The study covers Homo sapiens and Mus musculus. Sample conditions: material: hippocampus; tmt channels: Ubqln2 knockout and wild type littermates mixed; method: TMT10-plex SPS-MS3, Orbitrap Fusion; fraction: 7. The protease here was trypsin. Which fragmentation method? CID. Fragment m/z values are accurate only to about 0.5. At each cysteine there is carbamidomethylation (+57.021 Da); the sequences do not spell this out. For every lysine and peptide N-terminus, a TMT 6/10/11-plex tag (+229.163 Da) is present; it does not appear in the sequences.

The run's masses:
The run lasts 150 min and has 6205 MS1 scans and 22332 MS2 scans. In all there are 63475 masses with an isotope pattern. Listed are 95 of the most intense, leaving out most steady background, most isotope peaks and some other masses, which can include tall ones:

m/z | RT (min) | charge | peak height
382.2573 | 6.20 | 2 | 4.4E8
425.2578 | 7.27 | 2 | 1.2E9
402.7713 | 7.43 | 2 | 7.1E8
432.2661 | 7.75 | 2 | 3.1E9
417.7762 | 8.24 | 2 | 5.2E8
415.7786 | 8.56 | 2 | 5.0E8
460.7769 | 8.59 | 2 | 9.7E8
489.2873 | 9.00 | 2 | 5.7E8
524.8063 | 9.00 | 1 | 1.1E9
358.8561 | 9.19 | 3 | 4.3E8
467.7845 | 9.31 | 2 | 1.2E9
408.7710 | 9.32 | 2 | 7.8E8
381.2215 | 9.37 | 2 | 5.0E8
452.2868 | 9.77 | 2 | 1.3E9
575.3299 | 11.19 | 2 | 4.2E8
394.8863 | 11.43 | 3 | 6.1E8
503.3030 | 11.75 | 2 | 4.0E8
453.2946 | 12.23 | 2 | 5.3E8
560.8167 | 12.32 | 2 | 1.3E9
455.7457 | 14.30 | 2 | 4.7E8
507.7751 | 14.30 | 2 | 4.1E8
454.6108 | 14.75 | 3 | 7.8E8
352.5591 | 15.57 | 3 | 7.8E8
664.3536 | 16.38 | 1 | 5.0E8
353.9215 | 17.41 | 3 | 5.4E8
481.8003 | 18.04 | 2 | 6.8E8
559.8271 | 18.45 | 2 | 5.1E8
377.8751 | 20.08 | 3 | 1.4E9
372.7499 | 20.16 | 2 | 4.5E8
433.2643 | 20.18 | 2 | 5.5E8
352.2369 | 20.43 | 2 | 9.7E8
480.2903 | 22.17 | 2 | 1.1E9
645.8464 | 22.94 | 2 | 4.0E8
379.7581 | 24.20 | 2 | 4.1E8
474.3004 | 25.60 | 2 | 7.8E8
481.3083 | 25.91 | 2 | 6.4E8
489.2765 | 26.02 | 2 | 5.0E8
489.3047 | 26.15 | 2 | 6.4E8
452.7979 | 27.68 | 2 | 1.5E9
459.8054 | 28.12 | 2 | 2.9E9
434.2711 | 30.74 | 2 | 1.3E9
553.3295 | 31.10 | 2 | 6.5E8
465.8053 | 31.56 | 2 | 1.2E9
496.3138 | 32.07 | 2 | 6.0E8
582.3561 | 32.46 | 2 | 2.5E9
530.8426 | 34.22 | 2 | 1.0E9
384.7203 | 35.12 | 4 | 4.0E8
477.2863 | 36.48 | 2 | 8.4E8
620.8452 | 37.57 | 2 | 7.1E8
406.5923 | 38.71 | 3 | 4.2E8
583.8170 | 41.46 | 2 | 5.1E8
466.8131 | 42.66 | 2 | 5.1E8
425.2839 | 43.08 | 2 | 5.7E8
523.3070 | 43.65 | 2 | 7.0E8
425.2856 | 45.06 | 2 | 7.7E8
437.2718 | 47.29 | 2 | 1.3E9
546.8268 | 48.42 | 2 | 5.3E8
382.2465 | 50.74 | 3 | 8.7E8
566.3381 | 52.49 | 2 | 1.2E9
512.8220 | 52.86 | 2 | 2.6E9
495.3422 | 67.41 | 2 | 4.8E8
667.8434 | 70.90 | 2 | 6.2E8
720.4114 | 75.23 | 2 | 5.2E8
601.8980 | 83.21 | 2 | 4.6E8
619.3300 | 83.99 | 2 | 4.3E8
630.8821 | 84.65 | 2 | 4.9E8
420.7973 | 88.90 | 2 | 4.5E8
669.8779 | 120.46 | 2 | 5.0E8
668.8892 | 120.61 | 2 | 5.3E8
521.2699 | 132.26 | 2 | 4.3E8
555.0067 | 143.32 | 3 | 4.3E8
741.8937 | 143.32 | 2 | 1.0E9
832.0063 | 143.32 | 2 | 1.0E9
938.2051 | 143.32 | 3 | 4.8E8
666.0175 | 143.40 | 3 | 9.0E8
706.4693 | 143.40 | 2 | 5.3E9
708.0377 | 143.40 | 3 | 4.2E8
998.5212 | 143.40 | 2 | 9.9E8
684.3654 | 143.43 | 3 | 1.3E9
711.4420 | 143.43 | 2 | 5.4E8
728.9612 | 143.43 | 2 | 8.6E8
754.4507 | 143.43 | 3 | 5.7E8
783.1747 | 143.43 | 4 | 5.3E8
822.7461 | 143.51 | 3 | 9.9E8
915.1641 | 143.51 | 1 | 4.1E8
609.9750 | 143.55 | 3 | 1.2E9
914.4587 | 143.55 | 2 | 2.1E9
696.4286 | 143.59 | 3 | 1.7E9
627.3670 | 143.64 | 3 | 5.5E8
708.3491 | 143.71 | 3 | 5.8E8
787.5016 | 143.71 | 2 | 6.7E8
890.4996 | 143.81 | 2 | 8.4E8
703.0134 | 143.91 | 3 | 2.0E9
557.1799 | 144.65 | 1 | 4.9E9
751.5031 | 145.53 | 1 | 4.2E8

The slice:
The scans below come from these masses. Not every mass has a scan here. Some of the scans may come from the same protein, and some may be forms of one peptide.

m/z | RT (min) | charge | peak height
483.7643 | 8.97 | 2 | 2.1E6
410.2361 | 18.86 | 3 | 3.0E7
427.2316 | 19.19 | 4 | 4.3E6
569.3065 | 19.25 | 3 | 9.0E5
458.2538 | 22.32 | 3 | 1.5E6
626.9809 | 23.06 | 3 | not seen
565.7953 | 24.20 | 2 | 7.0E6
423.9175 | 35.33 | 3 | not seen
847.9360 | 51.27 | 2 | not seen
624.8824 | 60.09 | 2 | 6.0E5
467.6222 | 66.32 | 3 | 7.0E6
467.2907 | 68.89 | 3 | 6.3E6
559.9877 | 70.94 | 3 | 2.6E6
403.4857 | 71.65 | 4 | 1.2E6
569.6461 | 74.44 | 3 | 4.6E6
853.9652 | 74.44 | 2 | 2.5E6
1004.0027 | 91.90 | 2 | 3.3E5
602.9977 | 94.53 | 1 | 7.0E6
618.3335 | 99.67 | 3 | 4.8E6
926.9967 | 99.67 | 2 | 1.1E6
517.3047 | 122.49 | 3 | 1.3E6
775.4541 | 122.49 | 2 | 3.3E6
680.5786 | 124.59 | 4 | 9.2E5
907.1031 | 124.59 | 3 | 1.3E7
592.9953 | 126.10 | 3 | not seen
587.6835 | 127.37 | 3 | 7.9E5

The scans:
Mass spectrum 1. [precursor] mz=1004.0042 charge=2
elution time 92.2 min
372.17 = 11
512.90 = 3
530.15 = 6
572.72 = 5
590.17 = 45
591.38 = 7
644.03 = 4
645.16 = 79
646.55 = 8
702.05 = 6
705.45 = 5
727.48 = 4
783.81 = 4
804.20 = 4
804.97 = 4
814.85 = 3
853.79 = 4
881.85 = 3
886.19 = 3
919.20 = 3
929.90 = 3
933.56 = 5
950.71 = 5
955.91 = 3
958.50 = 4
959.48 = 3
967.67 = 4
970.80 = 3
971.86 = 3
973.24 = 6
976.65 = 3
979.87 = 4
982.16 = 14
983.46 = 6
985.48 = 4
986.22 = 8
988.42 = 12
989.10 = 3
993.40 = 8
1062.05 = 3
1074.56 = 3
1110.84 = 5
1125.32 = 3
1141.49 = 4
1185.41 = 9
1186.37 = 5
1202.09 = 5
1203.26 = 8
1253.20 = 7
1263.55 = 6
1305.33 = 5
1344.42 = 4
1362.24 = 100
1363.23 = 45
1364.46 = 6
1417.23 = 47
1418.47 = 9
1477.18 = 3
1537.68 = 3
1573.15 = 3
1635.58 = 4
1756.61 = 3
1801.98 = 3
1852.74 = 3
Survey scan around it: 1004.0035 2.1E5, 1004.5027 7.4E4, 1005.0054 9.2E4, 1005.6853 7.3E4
Proposed sequence: AAGTDGPFQEVDGVASTR (confidence 0.99)
Protein: Receptor-type tyrosine-protein phosphatase F (Ptprf, A2A8L5)
Identified fragments: 372.17 [b2], 530.15 [b4], 590.17 [y6], 645.16 [b5], 702.05 [b6], 804.20 [y8], 853.79 [y17++], 1074.56 [b9], 1185.41 [b10-H2O], 1203.26 [b10], 1305.33 [y12], 1344.42 [y13-H2O], 1362.24 [y13], 1363.23 [y13 M+1], 1417.23 [b12], 1635.58 [y16]

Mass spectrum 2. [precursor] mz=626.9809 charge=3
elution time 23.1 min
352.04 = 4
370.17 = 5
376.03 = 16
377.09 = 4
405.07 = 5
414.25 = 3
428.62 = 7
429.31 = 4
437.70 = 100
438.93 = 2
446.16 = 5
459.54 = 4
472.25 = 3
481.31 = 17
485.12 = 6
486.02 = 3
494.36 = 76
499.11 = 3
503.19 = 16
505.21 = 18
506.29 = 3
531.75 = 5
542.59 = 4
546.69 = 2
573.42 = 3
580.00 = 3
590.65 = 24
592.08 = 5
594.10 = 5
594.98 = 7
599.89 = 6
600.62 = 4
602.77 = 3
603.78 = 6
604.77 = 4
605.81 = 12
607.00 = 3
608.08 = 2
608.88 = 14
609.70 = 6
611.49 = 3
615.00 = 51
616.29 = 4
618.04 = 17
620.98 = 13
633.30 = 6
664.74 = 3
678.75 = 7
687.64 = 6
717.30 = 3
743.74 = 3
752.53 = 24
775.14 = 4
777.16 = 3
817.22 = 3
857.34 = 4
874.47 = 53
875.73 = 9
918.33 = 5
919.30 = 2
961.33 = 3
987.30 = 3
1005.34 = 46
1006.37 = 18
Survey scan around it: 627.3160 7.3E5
Proposed sequence: ESPGGCTSPGSQEK (confidence 0.99)
Protein: Microtubule-associated protein 9 (Map9, Q3TRR0)
Identified fragments: 376.03 [y1], 377.09 [y1 M+1], 437.70 [y6++], 446.16 [b2], 481.31 [y7++], 494.36 [b8-H2O++], 503.19 [b8++], 505.21 [y2], 506.29 [y2 M+1], 531.75 [y8++], 615.00 [b11-H2O++], 616.29 [y3-NH3], 620.98 [p-H2O+++], 633.30 [y3], 717.30 [y12++], 752.53 [b13++], 817.22 [b6], 857.34 [y6-NH3], 874.47 [y6], 918.33 [b7], 919.30 [b7 M+1], 961.33 [y7], 987.30 [b8-H2O], 1005.34 [b8], 1006.37 [b8 M+1]

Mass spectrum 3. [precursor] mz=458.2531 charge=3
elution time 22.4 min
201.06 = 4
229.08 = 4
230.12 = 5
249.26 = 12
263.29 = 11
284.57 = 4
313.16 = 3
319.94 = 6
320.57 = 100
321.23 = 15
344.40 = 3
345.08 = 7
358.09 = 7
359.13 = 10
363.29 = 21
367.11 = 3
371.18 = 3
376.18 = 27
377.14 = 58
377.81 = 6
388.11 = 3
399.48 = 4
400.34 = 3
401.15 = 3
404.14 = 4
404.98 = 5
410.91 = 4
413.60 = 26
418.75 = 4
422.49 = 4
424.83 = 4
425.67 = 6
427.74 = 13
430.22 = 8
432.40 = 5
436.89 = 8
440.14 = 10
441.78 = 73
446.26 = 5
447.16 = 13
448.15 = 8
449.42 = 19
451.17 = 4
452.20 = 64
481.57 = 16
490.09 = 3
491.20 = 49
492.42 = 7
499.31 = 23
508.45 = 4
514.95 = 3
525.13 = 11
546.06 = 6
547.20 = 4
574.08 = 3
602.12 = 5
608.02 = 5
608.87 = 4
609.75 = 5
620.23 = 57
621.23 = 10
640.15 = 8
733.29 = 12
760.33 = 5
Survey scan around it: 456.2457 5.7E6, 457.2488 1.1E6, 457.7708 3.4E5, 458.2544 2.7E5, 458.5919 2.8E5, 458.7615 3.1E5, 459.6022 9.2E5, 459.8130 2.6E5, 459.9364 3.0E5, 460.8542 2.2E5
Proposed sequence: ASHDLEDK (confidence 0.98)
Protein: Ubiquitin carboxyl-terminal hydrolase 25 (Usp25, P57080)
Identified fragments: 263.29 [b3++], 320.57 [b4++], 359.13 [y1-NH3], 367.11 [y4++], 376.18 [y1], 377.14 [b5++], 388.11 [b2], 441.78 [b6++], 452.20 [p-H2O+++], 491.20 [y2], 499.31 [b7++], 525.13 [b3], 620.23 [y3], 621.23 [y3 M+1], 640.15 [b4], 733.29 [y4]

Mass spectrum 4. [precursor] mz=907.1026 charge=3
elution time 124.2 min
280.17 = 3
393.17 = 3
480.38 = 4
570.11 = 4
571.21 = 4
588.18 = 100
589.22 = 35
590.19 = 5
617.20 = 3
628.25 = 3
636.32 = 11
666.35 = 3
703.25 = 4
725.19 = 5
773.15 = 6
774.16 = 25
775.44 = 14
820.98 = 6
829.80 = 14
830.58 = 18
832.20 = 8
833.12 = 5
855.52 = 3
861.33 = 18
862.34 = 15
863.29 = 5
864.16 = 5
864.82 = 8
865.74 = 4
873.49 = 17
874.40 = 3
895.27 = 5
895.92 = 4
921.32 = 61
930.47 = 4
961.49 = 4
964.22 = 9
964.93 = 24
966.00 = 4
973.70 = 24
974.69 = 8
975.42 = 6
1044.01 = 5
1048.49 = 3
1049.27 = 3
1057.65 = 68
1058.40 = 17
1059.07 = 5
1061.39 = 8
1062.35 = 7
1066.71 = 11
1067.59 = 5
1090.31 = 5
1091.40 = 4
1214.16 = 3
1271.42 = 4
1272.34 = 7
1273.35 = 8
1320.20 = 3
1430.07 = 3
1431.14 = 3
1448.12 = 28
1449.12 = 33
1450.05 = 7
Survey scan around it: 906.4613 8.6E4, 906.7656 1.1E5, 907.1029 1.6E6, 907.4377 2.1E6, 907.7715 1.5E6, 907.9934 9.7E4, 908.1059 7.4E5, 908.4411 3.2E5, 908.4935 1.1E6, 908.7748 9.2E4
Proposed sequence: ATETAEEEDDQPLSLSWPTNTR (confidence 0.99)
Protein: Sodium/potassium/calcium exchanger 2 (Slc24a2, Q8BUN9)
Identified fragments: 570.11 [y5-H2O], 588.18 [y5], 589.22 [y5 M+1], 636.32 [y11++], 703.25 [b5], 774.16 [y6], 829.80 [b13++], 832.20 [b6], 861.33 [y7], 873.49 [b14++], 921.32 [b15-H2O++], 961.49 [b7], 964.22 [b16-H2O++], 973.70 [b16++], 1057.65 [b17-H2O++], 1061.39 [y9], 1066.71 [b17++], 1090.31 [b8], 1091.40 [b8 M+1], 1271.42 [y11]

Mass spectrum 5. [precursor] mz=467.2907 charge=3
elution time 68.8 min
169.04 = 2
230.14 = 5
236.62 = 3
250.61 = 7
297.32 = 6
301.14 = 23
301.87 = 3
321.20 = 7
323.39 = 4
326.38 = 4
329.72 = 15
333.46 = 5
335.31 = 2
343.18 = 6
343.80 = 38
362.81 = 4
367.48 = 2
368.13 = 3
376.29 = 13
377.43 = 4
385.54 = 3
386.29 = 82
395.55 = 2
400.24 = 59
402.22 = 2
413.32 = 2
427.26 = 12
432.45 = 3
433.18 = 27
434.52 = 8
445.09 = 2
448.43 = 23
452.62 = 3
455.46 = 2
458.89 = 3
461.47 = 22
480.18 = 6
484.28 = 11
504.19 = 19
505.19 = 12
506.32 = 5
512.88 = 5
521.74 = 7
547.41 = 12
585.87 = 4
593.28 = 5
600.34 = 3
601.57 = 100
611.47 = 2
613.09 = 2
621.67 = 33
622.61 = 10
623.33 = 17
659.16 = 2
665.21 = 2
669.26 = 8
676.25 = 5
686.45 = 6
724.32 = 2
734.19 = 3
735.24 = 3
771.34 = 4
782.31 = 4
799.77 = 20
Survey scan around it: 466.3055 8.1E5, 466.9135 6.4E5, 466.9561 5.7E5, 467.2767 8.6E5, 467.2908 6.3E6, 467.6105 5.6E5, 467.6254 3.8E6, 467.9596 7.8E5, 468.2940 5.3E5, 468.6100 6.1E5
Proposed sequence: RNWIPAGK (confidence 0.99)
Protein: Homer protein homolog 3 (Homer3, Q99JP6)
Identified fragments: 301.14 [y4++], 343.80 [b3++], 376.29 [y1], 377.43 [y1 M+1], 386.29 [b1], 400.24 [b4++], 433.18 [y2], 461.47 [p-H2O+++], 484.28 [b6++], 504.19 [y3 or b7-H2O++], 601.57 [y4], 686.45 [b3]

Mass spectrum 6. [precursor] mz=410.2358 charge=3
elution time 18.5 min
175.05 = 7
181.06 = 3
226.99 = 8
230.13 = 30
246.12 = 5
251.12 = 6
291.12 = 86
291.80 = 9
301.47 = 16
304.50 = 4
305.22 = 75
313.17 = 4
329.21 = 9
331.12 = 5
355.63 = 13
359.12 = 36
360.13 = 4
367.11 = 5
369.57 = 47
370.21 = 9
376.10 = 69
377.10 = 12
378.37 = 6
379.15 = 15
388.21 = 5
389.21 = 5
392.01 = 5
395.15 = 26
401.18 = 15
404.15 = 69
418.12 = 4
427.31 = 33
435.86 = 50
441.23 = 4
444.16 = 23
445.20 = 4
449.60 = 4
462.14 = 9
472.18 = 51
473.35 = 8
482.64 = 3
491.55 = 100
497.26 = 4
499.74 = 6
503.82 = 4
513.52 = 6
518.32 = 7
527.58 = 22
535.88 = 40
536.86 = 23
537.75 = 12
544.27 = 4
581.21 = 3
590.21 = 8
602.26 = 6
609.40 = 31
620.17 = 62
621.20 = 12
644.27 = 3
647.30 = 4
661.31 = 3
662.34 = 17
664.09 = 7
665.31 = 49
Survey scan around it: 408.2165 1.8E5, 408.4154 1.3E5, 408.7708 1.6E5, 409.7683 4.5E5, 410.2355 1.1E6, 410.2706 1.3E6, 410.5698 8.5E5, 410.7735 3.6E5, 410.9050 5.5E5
Proposed sequence: not identified

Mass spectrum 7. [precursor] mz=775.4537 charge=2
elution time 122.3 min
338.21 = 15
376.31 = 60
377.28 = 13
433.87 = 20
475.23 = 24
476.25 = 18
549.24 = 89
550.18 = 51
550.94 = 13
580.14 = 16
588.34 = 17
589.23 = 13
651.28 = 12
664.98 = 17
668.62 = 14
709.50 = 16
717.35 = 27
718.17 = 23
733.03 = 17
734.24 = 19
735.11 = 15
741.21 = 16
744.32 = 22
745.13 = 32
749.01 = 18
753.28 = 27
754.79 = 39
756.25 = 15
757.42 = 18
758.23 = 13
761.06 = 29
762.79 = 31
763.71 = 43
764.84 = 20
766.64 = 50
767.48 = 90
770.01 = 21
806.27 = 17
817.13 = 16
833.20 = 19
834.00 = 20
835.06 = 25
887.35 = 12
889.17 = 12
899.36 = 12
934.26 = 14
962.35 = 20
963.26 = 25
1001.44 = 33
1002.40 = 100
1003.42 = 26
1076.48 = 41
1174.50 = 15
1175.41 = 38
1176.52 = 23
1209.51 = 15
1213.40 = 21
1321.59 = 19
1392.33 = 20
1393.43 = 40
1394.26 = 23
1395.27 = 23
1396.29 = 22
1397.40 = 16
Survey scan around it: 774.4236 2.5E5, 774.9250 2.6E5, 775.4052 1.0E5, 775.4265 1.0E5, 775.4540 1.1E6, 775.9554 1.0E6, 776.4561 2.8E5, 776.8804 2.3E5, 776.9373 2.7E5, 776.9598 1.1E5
Proposed sequence: GFDNAVELVK (confidence 0.99)
Protein: FYVE, RhoGEF and PH domain-containing protein 4 (Fgd4, Q91ZT5)
Identified fragments: 376.31 [y1], 377.28 [y1 M+1], 475.23 [y2], 549.24 [b3], 588.34 [y3], 717.35 [y4], 734.24 [b5], 766.64 [p-H2O++], 833.20 [b6], 887.35 [y6], 962.35 [b7], 1001.44 [y7], 1174.50 [b9]

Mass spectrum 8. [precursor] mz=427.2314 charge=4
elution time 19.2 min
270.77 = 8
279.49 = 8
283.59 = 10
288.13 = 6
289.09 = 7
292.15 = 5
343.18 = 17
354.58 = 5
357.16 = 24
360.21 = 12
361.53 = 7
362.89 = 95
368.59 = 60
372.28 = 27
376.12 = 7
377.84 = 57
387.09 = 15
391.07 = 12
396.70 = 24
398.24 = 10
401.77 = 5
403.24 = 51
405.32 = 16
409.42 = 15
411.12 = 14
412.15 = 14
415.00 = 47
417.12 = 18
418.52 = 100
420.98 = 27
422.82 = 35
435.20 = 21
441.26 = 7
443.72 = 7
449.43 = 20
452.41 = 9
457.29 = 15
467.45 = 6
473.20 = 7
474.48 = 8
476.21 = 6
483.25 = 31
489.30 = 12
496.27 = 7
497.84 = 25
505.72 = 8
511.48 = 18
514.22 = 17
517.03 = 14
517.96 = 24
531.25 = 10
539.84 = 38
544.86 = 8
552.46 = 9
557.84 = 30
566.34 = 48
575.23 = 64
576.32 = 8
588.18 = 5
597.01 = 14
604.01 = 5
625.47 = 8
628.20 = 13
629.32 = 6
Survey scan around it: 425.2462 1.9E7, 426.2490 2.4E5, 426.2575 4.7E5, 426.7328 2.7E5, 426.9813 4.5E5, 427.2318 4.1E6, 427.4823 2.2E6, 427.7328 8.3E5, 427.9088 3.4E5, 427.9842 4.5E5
Proposed sequence: LNGNLRPHGDNNR (confidence 0.99)
Protein: Transcriptional repressor p66-beta (Gatad2b, Q8VHR5)
Identified fragments: 289.09 [y2], 343.18 [b1], 377.84 [b8+++], 403.24 [y3], 405.32 [y7++], 422.82 [p-H2O++++], 457.29 [b2], 483.25 [y8++], 496.27 [b3-H2O], 497.84 [b7++], 514.22 [b3], 539.84 [y9++], 566.34 [b8++], 575.23 [y5], 576.32 [y5 M+1], 597.01 [y10++], 625.47 [y11++]

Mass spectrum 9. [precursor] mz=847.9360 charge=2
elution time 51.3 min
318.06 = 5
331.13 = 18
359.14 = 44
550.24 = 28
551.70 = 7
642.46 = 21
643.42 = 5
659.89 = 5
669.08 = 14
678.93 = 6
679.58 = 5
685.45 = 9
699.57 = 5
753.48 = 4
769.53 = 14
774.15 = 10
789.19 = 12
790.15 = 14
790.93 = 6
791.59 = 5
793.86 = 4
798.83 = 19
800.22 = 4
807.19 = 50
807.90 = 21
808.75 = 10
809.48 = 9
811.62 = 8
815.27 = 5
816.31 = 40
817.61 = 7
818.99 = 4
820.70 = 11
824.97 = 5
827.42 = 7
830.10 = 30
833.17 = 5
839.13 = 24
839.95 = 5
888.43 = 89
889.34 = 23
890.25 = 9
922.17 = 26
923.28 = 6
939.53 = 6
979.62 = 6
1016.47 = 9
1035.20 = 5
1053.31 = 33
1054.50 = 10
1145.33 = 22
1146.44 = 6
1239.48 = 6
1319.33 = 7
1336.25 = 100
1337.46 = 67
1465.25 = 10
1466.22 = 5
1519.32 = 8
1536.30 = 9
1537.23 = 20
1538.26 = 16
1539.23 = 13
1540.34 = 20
Proposed sequence: EPSVMDQESSK (confidence 0.99)
Protein: E3 ubiquitin-protein ligase Praja-2 (Pja2, Q80U04)
Identified fragments: 331.13 [a1], 359.14 [b1], 550.24 [y3], 642.46 [b4], 643.42 [b4 M+1], 669.08 [y10++], 789.19 [y5-H2O], 790.15 [y5-NH3], 807.19 [y5], 839.13 [p-H2O++], 888.43 [b6], 889.34 [b6 M+1], 922.17 [y6], 923.28 [y6 M+1], 1016.47 [b7], 1053.31 [y7], 1054.50 [y7 M+1], 1145.33 [b8], 1146.44 [b8 M+1], 1239.48 [y9], 1319.33 [b10], 1336.25 [y10]

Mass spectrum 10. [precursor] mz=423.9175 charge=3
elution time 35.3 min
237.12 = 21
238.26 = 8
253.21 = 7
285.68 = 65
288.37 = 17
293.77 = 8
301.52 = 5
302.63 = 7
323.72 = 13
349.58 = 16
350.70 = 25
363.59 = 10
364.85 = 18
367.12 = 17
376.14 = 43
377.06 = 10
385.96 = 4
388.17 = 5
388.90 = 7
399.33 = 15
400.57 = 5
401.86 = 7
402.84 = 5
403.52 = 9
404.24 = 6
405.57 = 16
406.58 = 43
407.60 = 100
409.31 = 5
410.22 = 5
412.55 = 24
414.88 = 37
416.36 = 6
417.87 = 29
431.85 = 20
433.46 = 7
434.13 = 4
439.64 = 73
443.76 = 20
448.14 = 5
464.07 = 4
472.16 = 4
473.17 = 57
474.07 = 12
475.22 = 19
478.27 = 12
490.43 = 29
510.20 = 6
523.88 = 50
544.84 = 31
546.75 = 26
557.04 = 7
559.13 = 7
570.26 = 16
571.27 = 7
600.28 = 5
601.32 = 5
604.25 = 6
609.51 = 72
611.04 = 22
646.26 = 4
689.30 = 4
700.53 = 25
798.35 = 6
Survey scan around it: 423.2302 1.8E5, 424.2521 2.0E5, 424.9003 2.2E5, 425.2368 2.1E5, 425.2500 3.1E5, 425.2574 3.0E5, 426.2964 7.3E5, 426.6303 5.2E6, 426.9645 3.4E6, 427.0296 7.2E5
Proposed sequence: GFHEPPK (confidence 0.85)
Protein: Ubiquitin carboxyl-terminal hydrolase 25 (Usp25, P57080)
Identified fragments: 237.12 [y2++], 285.68 [y3++], 350.70 [b4++ or y4++], 376.14 [y1], 377.06 [y1 M+1], 399.33 [b5++], 417.87 [p-H2O+++], 434.13 [b2], 473.17 [y2], 474.07 [y2 M+1], 570.26 [y3]

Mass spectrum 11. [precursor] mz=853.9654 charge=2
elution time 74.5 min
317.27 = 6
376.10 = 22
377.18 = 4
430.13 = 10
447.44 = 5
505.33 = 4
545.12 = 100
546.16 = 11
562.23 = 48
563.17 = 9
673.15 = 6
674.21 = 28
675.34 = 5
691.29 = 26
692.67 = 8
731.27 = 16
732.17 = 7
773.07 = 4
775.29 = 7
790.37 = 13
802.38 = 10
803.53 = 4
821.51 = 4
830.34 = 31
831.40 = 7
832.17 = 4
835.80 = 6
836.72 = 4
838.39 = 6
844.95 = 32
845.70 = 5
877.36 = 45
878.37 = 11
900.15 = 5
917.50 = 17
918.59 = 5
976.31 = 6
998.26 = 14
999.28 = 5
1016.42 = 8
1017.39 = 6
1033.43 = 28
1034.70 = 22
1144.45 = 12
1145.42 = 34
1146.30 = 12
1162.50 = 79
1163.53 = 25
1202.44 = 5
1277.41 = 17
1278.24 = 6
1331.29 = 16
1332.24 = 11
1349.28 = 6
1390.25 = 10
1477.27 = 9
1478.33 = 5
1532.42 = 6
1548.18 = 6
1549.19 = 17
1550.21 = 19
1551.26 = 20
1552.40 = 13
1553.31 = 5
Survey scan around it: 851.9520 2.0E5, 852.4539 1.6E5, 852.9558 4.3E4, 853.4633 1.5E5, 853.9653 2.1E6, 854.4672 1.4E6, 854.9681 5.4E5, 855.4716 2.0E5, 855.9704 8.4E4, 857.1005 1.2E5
Proposed sequence: SLDEGVSVEGEK (confidence 0.99)
Protein: Voltage-dependent R-type calcium channel subunit alpha-1E (Cacna1e, Q61290)
Identified fragments: 317.27 [b1], 376.10 [y1], 377.18 [y1 M+1], 430.13 [b2], 505.33 [y2], 545.12 [b3], 546.16 [b3 M+1], 562.23 [y3], 563.17 [y3 M+1], 674.21 [b4], 675.34 [b4 M+1], 691.29 [y4], 731.27 [b5], 732.17 [b5 M+1], 790.37 [y5], 802.38 [a6], 830.34 [b6], 831.40 [b6 M+1], 844.95 [p-H2O++], 877.36 [y6], 878.37 [y6 M+1], 917.50 [b7], 918.59 [b7 M+1], 976.31 [y7], 1016.42 [b8], 1017.39 [b8 M+1], 1033.43 [y8], 1144.45 [y9-H2O], 1145.42 [b9], 1146.30 [b9 M+1], 1162.50 [y9], 1163.53 [y9 M+1], 1202.44 [b10], 1277.41 [y10], 1278.24 [y10 M+1]

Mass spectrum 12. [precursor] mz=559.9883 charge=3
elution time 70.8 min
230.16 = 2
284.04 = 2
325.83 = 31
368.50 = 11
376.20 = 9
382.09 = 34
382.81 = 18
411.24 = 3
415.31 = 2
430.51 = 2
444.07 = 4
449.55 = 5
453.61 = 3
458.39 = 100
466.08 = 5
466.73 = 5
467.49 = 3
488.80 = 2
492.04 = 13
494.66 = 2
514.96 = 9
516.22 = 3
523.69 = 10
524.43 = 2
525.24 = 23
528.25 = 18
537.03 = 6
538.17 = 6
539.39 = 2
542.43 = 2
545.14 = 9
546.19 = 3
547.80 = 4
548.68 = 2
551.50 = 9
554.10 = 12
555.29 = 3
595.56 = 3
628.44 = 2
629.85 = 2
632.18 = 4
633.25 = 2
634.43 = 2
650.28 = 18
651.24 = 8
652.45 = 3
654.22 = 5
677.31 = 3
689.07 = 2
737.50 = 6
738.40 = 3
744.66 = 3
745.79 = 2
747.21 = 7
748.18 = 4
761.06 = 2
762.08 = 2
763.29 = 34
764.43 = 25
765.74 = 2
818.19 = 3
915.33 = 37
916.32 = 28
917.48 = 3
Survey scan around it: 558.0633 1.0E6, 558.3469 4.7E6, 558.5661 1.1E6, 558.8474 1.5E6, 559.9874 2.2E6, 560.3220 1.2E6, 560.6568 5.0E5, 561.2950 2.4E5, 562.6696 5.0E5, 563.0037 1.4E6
Proposed sequence: HAVLLPADSPSVSR (confidence 0.99)
Protein: Semaphorin-4A (Sema4a, Q62178)
Identified fragments: 325.83 [b4++], 382.09 [b5++], 458.39 [y9++], 514.96 [y10++ or b8-H2O++], 523.69 [b8++], 545.14 [y5], 546.19 [y5 M+1], 554.10 [p-H2O+++], 632.18 [y6], 633.25 [y6 M+1], 650.28 [b4], 651.24 [b4 M+1], 747.21 [y7], 748.18 [y7 M+1], 763.29 [b5], 818.19 [y8], 915.33 [y9]

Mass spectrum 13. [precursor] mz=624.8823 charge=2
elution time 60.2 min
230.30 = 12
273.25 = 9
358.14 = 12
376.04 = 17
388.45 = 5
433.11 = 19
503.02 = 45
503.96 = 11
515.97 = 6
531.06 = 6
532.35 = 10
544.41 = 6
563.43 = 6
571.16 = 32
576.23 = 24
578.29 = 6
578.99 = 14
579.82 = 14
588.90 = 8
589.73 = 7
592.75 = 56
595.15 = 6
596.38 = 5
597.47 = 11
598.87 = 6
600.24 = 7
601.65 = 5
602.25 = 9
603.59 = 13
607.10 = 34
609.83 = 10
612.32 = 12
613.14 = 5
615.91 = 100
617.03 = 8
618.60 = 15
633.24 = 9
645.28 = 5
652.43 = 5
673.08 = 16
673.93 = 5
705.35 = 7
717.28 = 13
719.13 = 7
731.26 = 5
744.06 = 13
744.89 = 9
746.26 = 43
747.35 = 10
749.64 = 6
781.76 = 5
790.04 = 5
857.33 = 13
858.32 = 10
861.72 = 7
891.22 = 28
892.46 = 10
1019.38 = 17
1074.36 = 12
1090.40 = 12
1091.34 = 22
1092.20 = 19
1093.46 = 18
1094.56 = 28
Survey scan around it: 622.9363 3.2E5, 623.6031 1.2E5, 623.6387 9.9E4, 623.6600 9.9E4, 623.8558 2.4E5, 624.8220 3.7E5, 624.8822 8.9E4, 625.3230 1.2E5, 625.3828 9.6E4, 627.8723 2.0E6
Proposed sequence: ASDLTVGK (confidence 0.98)
Protein: Voltage-dependent R-type calcium channel subunit alpha-1E (Cacna1e, Q61290)
Identified fragments: 358.14 [y1-H2O], 376.04 [y1], 433.11 [y2], 503.02 [b3], 503.96 [b3 M+1], 615.91 [p-H2O++], 633.24 [y4], 717.28 [b5], 746.26 [y5], 747.35 [y5 M+1]

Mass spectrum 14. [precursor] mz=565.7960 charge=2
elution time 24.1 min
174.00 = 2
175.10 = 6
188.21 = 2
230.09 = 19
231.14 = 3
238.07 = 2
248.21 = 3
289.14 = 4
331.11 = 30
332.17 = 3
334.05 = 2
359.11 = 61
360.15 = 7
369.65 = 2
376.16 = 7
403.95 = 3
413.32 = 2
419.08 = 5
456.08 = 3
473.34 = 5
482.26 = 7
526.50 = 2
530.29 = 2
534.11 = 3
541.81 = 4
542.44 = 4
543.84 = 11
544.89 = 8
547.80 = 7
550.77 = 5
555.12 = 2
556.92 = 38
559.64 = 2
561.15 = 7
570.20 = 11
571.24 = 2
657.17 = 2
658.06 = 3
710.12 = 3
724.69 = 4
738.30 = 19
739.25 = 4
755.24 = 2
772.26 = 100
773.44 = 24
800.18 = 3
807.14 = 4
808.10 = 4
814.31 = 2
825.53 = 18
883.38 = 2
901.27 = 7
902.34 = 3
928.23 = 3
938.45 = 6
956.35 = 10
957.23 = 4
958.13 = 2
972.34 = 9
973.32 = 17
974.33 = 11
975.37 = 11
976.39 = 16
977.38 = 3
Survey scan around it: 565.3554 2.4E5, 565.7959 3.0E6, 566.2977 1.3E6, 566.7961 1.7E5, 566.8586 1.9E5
Proposed sequence: EPNPASMR (confidence 0.99)
Protein: Ral GTPase-activating protein subunit beta (Ralgapb, Q8BQZ4)
Identified fragments: 175.10 [y1], 289.14 [y2-NH3], 331.11 [a1], 359.11 [b1], 360.15 [b1 M+1], 376.16 [y3-NH3], 456.08 [b2], 556.92 [p-H2O++], 561.15 [y5], 570.20 [b3], 571.24 [b3 M+1], 738.30 [b5], 739.25 [b5 M+1], 755.24 [y7-NH3], 772.26 [y7], 773.44 [y7 M+1], 825.53 [b6], 938.45 [b7-H2O], 956.35 [b7], 957.23 [b7 M+1]

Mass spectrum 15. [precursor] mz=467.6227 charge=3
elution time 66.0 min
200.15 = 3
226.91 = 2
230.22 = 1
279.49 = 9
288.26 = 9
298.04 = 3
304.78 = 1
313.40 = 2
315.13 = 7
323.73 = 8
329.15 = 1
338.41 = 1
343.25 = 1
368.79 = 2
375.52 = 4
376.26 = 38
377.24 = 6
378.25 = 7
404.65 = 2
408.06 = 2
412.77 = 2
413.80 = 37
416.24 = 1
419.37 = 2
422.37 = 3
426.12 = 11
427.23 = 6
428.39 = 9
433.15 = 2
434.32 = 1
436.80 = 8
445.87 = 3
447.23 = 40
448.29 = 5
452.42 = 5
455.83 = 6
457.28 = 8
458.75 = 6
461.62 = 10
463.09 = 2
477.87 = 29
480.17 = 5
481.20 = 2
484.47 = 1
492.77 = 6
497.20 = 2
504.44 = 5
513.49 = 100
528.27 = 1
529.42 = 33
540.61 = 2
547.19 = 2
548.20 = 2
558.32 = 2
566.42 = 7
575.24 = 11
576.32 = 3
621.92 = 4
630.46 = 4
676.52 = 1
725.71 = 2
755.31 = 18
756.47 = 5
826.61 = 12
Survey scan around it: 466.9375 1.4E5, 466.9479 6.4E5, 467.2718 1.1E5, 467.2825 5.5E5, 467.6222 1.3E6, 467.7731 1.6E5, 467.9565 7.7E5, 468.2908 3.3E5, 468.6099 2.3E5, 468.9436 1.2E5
Proposed sequence: VTVPEAQAK (confidence 0.99)
Protein: Sodium/potassium/calcium exchanger 2 (Slc24a2, Q8BUN9)
Identified fragments: 288.26 [y3++], 323.73 [y4++], 376.26 [y1], 377.24 [y1 M+1], 378.25 [b5++], 413.80 [b6++], 436.80 [y6++], 447.23 [y2], 448.29 [y2 M+1], 461.62 [p-H2O+++], 513.49 [b8++], 529.42 [b3], 558.32 [y3-NH3], 575.24 [y3], 576.32 [y3 M+1], 755.31 [b5], 756.47 [b5 M+1], 826.61 [b6]

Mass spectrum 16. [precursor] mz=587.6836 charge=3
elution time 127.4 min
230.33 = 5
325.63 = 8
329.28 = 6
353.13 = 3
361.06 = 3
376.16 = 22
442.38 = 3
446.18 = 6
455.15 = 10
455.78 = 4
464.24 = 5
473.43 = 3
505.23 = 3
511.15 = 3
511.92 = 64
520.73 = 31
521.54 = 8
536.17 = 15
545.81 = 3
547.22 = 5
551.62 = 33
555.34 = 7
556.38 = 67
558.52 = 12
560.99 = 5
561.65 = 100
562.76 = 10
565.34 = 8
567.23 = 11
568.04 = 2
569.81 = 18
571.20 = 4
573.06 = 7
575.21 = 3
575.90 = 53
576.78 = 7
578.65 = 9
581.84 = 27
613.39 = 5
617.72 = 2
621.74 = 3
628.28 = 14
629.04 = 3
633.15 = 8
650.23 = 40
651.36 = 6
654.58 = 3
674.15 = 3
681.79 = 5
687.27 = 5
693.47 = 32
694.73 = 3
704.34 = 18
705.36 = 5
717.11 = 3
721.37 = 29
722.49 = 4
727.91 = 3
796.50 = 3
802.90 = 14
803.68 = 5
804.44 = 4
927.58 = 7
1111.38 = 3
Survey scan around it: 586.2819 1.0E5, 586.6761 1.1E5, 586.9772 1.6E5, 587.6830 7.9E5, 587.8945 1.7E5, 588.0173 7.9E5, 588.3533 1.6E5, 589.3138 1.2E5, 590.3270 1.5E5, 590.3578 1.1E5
Proposed sequence: LTAIPTTIANCK (confidence 0.99)
Protein: PH domain leucine-rich repeat-containing protein phosphatase 2 (Phlpp2, Q8BXA7)
Identified fragments: 325.63 [y3++], 361.06 [y4++], 376.16 [y1], 455.15 [b7-H2O++], 464.24 [b7++], 511.92 [b8-H2O++], 520.73 [b8++], 536.17 [y2], 556.38 [b9++], 567.23 [y8++], 581.84 [p-H2O+++], 613.39 [b10++], 628.28 [b4], 633.15 [y3-NH3], 650.23 [y3], 651.36 [y3 M+1], 693.47 [b11++], 704.34 [y4-NH3], 705.36 [y4-NH3 M+1], 721.37 [y4], 722.49 [y4 M+1], 927.58 [b7]

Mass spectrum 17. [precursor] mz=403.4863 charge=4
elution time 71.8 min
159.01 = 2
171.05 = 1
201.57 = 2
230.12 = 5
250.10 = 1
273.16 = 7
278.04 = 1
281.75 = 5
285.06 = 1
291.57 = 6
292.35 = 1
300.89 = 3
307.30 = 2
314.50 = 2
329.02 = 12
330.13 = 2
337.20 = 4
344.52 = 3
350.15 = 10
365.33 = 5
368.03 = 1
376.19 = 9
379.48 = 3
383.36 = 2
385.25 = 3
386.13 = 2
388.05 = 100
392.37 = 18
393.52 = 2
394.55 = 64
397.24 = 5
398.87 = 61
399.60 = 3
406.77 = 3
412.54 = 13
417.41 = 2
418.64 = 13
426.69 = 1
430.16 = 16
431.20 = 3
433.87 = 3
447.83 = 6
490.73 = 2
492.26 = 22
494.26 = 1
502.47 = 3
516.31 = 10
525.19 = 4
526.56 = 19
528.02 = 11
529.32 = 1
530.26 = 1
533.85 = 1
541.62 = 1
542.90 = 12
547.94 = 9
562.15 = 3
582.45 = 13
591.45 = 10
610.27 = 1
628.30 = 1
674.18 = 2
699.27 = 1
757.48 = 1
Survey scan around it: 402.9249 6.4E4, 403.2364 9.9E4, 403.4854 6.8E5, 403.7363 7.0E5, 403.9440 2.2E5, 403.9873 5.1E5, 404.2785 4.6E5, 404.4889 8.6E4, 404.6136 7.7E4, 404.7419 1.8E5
Proposed sequence: VTPTFHHWK (confidence 0.99)
Protein: Sprouty-related, EVH1 domain-containing protein 1 (Spred1, Q924S8)
Identified fragments: 159.01 [immonium W], 281.75 [y2++], 329.02 [b1], 350.15 [y3++], 376.19 [y1], 388.05 [b5++], 394.55 [y7+++], 398.87 [p-H2O++++], 412.54 [b8+++], 418.64 [y4++], 430.16 [b2], 431.20 [b2 M+1], 492.26 [y5++], 516.31 [b7-H2O++], 525.19 [b7++], 542.90 [y6++], 562.15 [y2], 582.45 [y7-H2O++], 591.45 [y7++]

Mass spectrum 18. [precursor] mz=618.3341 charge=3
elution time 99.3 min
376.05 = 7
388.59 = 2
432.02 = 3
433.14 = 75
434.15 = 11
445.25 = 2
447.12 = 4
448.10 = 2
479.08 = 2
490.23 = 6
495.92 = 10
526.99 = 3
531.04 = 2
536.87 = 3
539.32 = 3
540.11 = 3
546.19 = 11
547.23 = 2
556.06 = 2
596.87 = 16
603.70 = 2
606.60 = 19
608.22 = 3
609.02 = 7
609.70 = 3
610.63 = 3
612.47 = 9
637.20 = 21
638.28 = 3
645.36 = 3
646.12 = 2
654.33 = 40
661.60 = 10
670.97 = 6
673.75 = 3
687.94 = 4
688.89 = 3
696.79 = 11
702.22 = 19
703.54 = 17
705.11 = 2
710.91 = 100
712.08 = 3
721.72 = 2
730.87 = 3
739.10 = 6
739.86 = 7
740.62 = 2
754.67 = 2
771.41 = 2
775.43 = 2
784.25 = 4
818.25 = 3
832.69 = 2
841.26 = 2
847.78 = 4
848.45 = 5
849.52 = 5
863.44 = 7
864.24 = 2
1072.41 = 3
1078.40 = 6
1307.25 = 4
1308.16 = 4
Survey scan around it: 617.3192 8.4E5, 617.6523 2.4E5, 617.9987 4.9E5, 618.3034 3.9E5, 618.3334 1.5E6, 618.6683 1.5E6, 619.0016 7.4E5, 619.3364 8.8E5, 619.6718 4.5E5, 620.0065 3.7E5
Proposed sequence: PYFPESQNDIGK (confidence 0.99)
Protein: 480-kDa ankyrinG (Ank3, W6PPR4)
Identified fragments: 376.05 [y1], 433.14 [y2], 434.15 [y2 M+1], 490.23 [b2], 495.92 [y7++], 546.19 [y3], 547.23 [y3 M+1], 596.87 [b8++], 612.47 [p-H2O+++], 637.20 [b3], 638.28 [b3 M+1], 654.33 [b9++], 702.22 [b10-H2O++ or b10-NH3++], 710.91 [b10++], 863.44 [b5], 864.24 [b5 M+1], 1078.40 [b7]

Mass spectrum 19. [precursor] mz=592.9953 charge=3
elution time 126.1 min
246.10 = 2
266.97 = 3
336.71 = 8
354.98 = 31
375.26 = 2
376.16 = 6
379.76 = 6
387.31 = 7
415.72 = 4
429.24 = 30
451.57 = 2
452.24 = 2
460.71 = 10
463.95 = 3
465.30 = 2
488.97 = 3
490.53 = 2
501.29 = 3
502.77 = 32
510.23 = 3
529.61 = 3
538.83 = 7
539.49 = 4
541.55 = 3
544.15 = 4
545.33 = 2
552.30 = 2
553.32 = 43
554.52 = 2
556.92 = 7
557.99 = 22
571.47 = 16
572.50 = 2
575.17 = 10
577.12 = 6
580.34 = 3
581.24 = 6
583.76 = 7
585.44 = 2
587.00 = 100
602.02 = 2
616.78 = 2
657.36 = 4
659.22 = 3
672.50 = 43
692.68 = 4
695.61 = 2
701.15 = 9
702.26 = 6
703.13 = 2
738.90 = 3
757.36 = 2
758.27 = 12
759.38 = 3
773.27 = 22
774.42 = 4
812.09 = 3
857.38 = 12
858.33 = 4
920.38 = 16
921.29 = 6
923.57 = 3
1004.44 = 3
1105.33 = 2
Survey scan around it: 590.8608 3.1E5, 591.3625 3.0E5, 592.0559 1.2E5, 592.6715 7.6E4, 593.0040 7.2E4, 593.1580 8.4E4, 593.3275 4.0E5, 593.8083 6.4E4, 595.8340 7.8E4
Proposed sequence: SDLGVGVFTPTVEAR (confidence 0.99)
Protein: Receptor-type tyrosine-protein phosphatase F (Ptprf, A2A8L5)
Identified fragments: 246.10 [y2], 387.31 [y7++], 429.24 [b7++], 460.71 [y8++], 502.77 [b8++], 510.23 [y9++], 538.83 [y10++], 553.32 [b9++], 575.17 [y5], 587.00 [p-H2O+++], 616.78 [y12++], 701.15 [b5], 758.27 [b6], 759.38 [b6 M+1], 773.27 [y7], 774.42 [y7 M+1], 857.38 [b7], 858.33 [b7 M+1], 920.38 [y8], 921.29 [y8 M+1], 1004.44 [b8]

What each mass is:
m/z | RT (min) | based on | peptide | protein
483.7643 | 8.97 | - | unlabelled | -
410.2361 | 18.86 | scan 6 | unlabelled | -
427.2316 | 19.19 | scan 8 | LNGNLRPHGDNNR | Gatad2b
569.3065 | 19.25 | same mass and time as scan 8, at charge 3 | LNGNLRPHGDNNR | Gatad2b
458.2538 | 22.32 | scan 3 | ASHDLEDK | Usp25
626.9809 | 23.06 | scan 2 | ESPGGCTSPGSQEK | Map9
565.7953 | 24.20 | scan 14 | EPNPASMR | Ralgapb
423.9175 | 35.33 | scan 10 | GFHEPPK | Usp25
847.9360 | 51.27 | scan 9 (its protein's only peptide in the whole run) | EPSVMDQESSK | Pja2 (rests on one peptide)
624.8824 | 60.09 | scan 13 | ASDLTVGK | Cacna1e
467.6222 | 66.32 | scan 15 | VTVPEAQAK | Slc24a2
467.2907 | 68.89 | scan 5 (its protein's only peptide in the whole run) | RNWIPAGK | Homer3 (rests on one peptide)
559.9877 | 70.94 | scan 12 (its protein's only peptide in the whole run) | HAVLLPADSPSVSR | Sema4a (rests on one peptide)
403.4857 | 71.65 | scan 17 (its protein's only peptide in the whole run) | VTPTFHHWK | Spred1 (rests on one peptide)
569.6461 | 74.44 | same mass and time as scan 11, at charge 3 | SLDEGVSVEGEK | Cacna1e
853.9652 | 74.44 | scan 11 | SLDEGVSVEGEK | Cacna1e
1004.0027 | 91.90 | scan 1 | AAGTDGPFQEVDGVASTR | Ptprf
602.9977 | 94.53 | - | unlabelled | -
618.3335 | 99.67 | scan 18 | PYFPESQNDIGK | Ank3
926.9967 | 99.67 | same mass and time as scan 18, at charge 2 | PYFPESQNDIGK | Ank3
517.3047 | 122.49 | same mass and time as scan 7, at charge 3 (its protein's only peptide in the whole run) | GFDNAVELVK | Fgd4 (rests on one peptide)
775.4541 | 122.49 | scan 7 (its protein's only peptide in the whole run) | GFDNAVELVK | Fgd4 (rests on one peptide)
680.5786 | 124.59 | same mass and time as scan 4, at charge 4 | ATETAEEEDDQPLSLSWPTNTR | Slc24a2
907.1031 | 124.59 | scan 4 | ATETAEEEDDQPLSLSWPTNTR | Slc24a2
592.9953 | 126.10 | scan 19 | SDLGVGVFTPTVEAR | Ptprf
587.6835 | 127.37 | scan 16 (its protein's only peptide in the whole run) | LTAIPTTIANCK | Phlpp2 (rests on one peptide)

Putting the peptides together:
- Scans 1 and 19: 2 peptides of Receptor-type tyrosine-protein phosphatase F (Ptprf, A2A8L5). These scans cover residues 356-373 and 586-600 of its 1898 residues.
- Scans 3 and 10: 2 peptides of Ubiquitin carboxyl-terminal hydrolase 25 (Usp25, P57080). These scans cover residues 764-771 and 1021-1027 of its 1055 residues.
- Scans 4 and 15: 2 peptides of Sodium/potassium/calcium exchanger 2 (Slc24a2, Q8BUN9). These scans cover residues 303-311 and 452-473 of its 666 residues.
- Scans 11 and 13: 2 peptides of Voltage-dependent R-type calcium channel subunit alpha-1E (Cacna1e, Q61290). These scans cover residues 948-959 and 1863-1870 of its 2272 residues.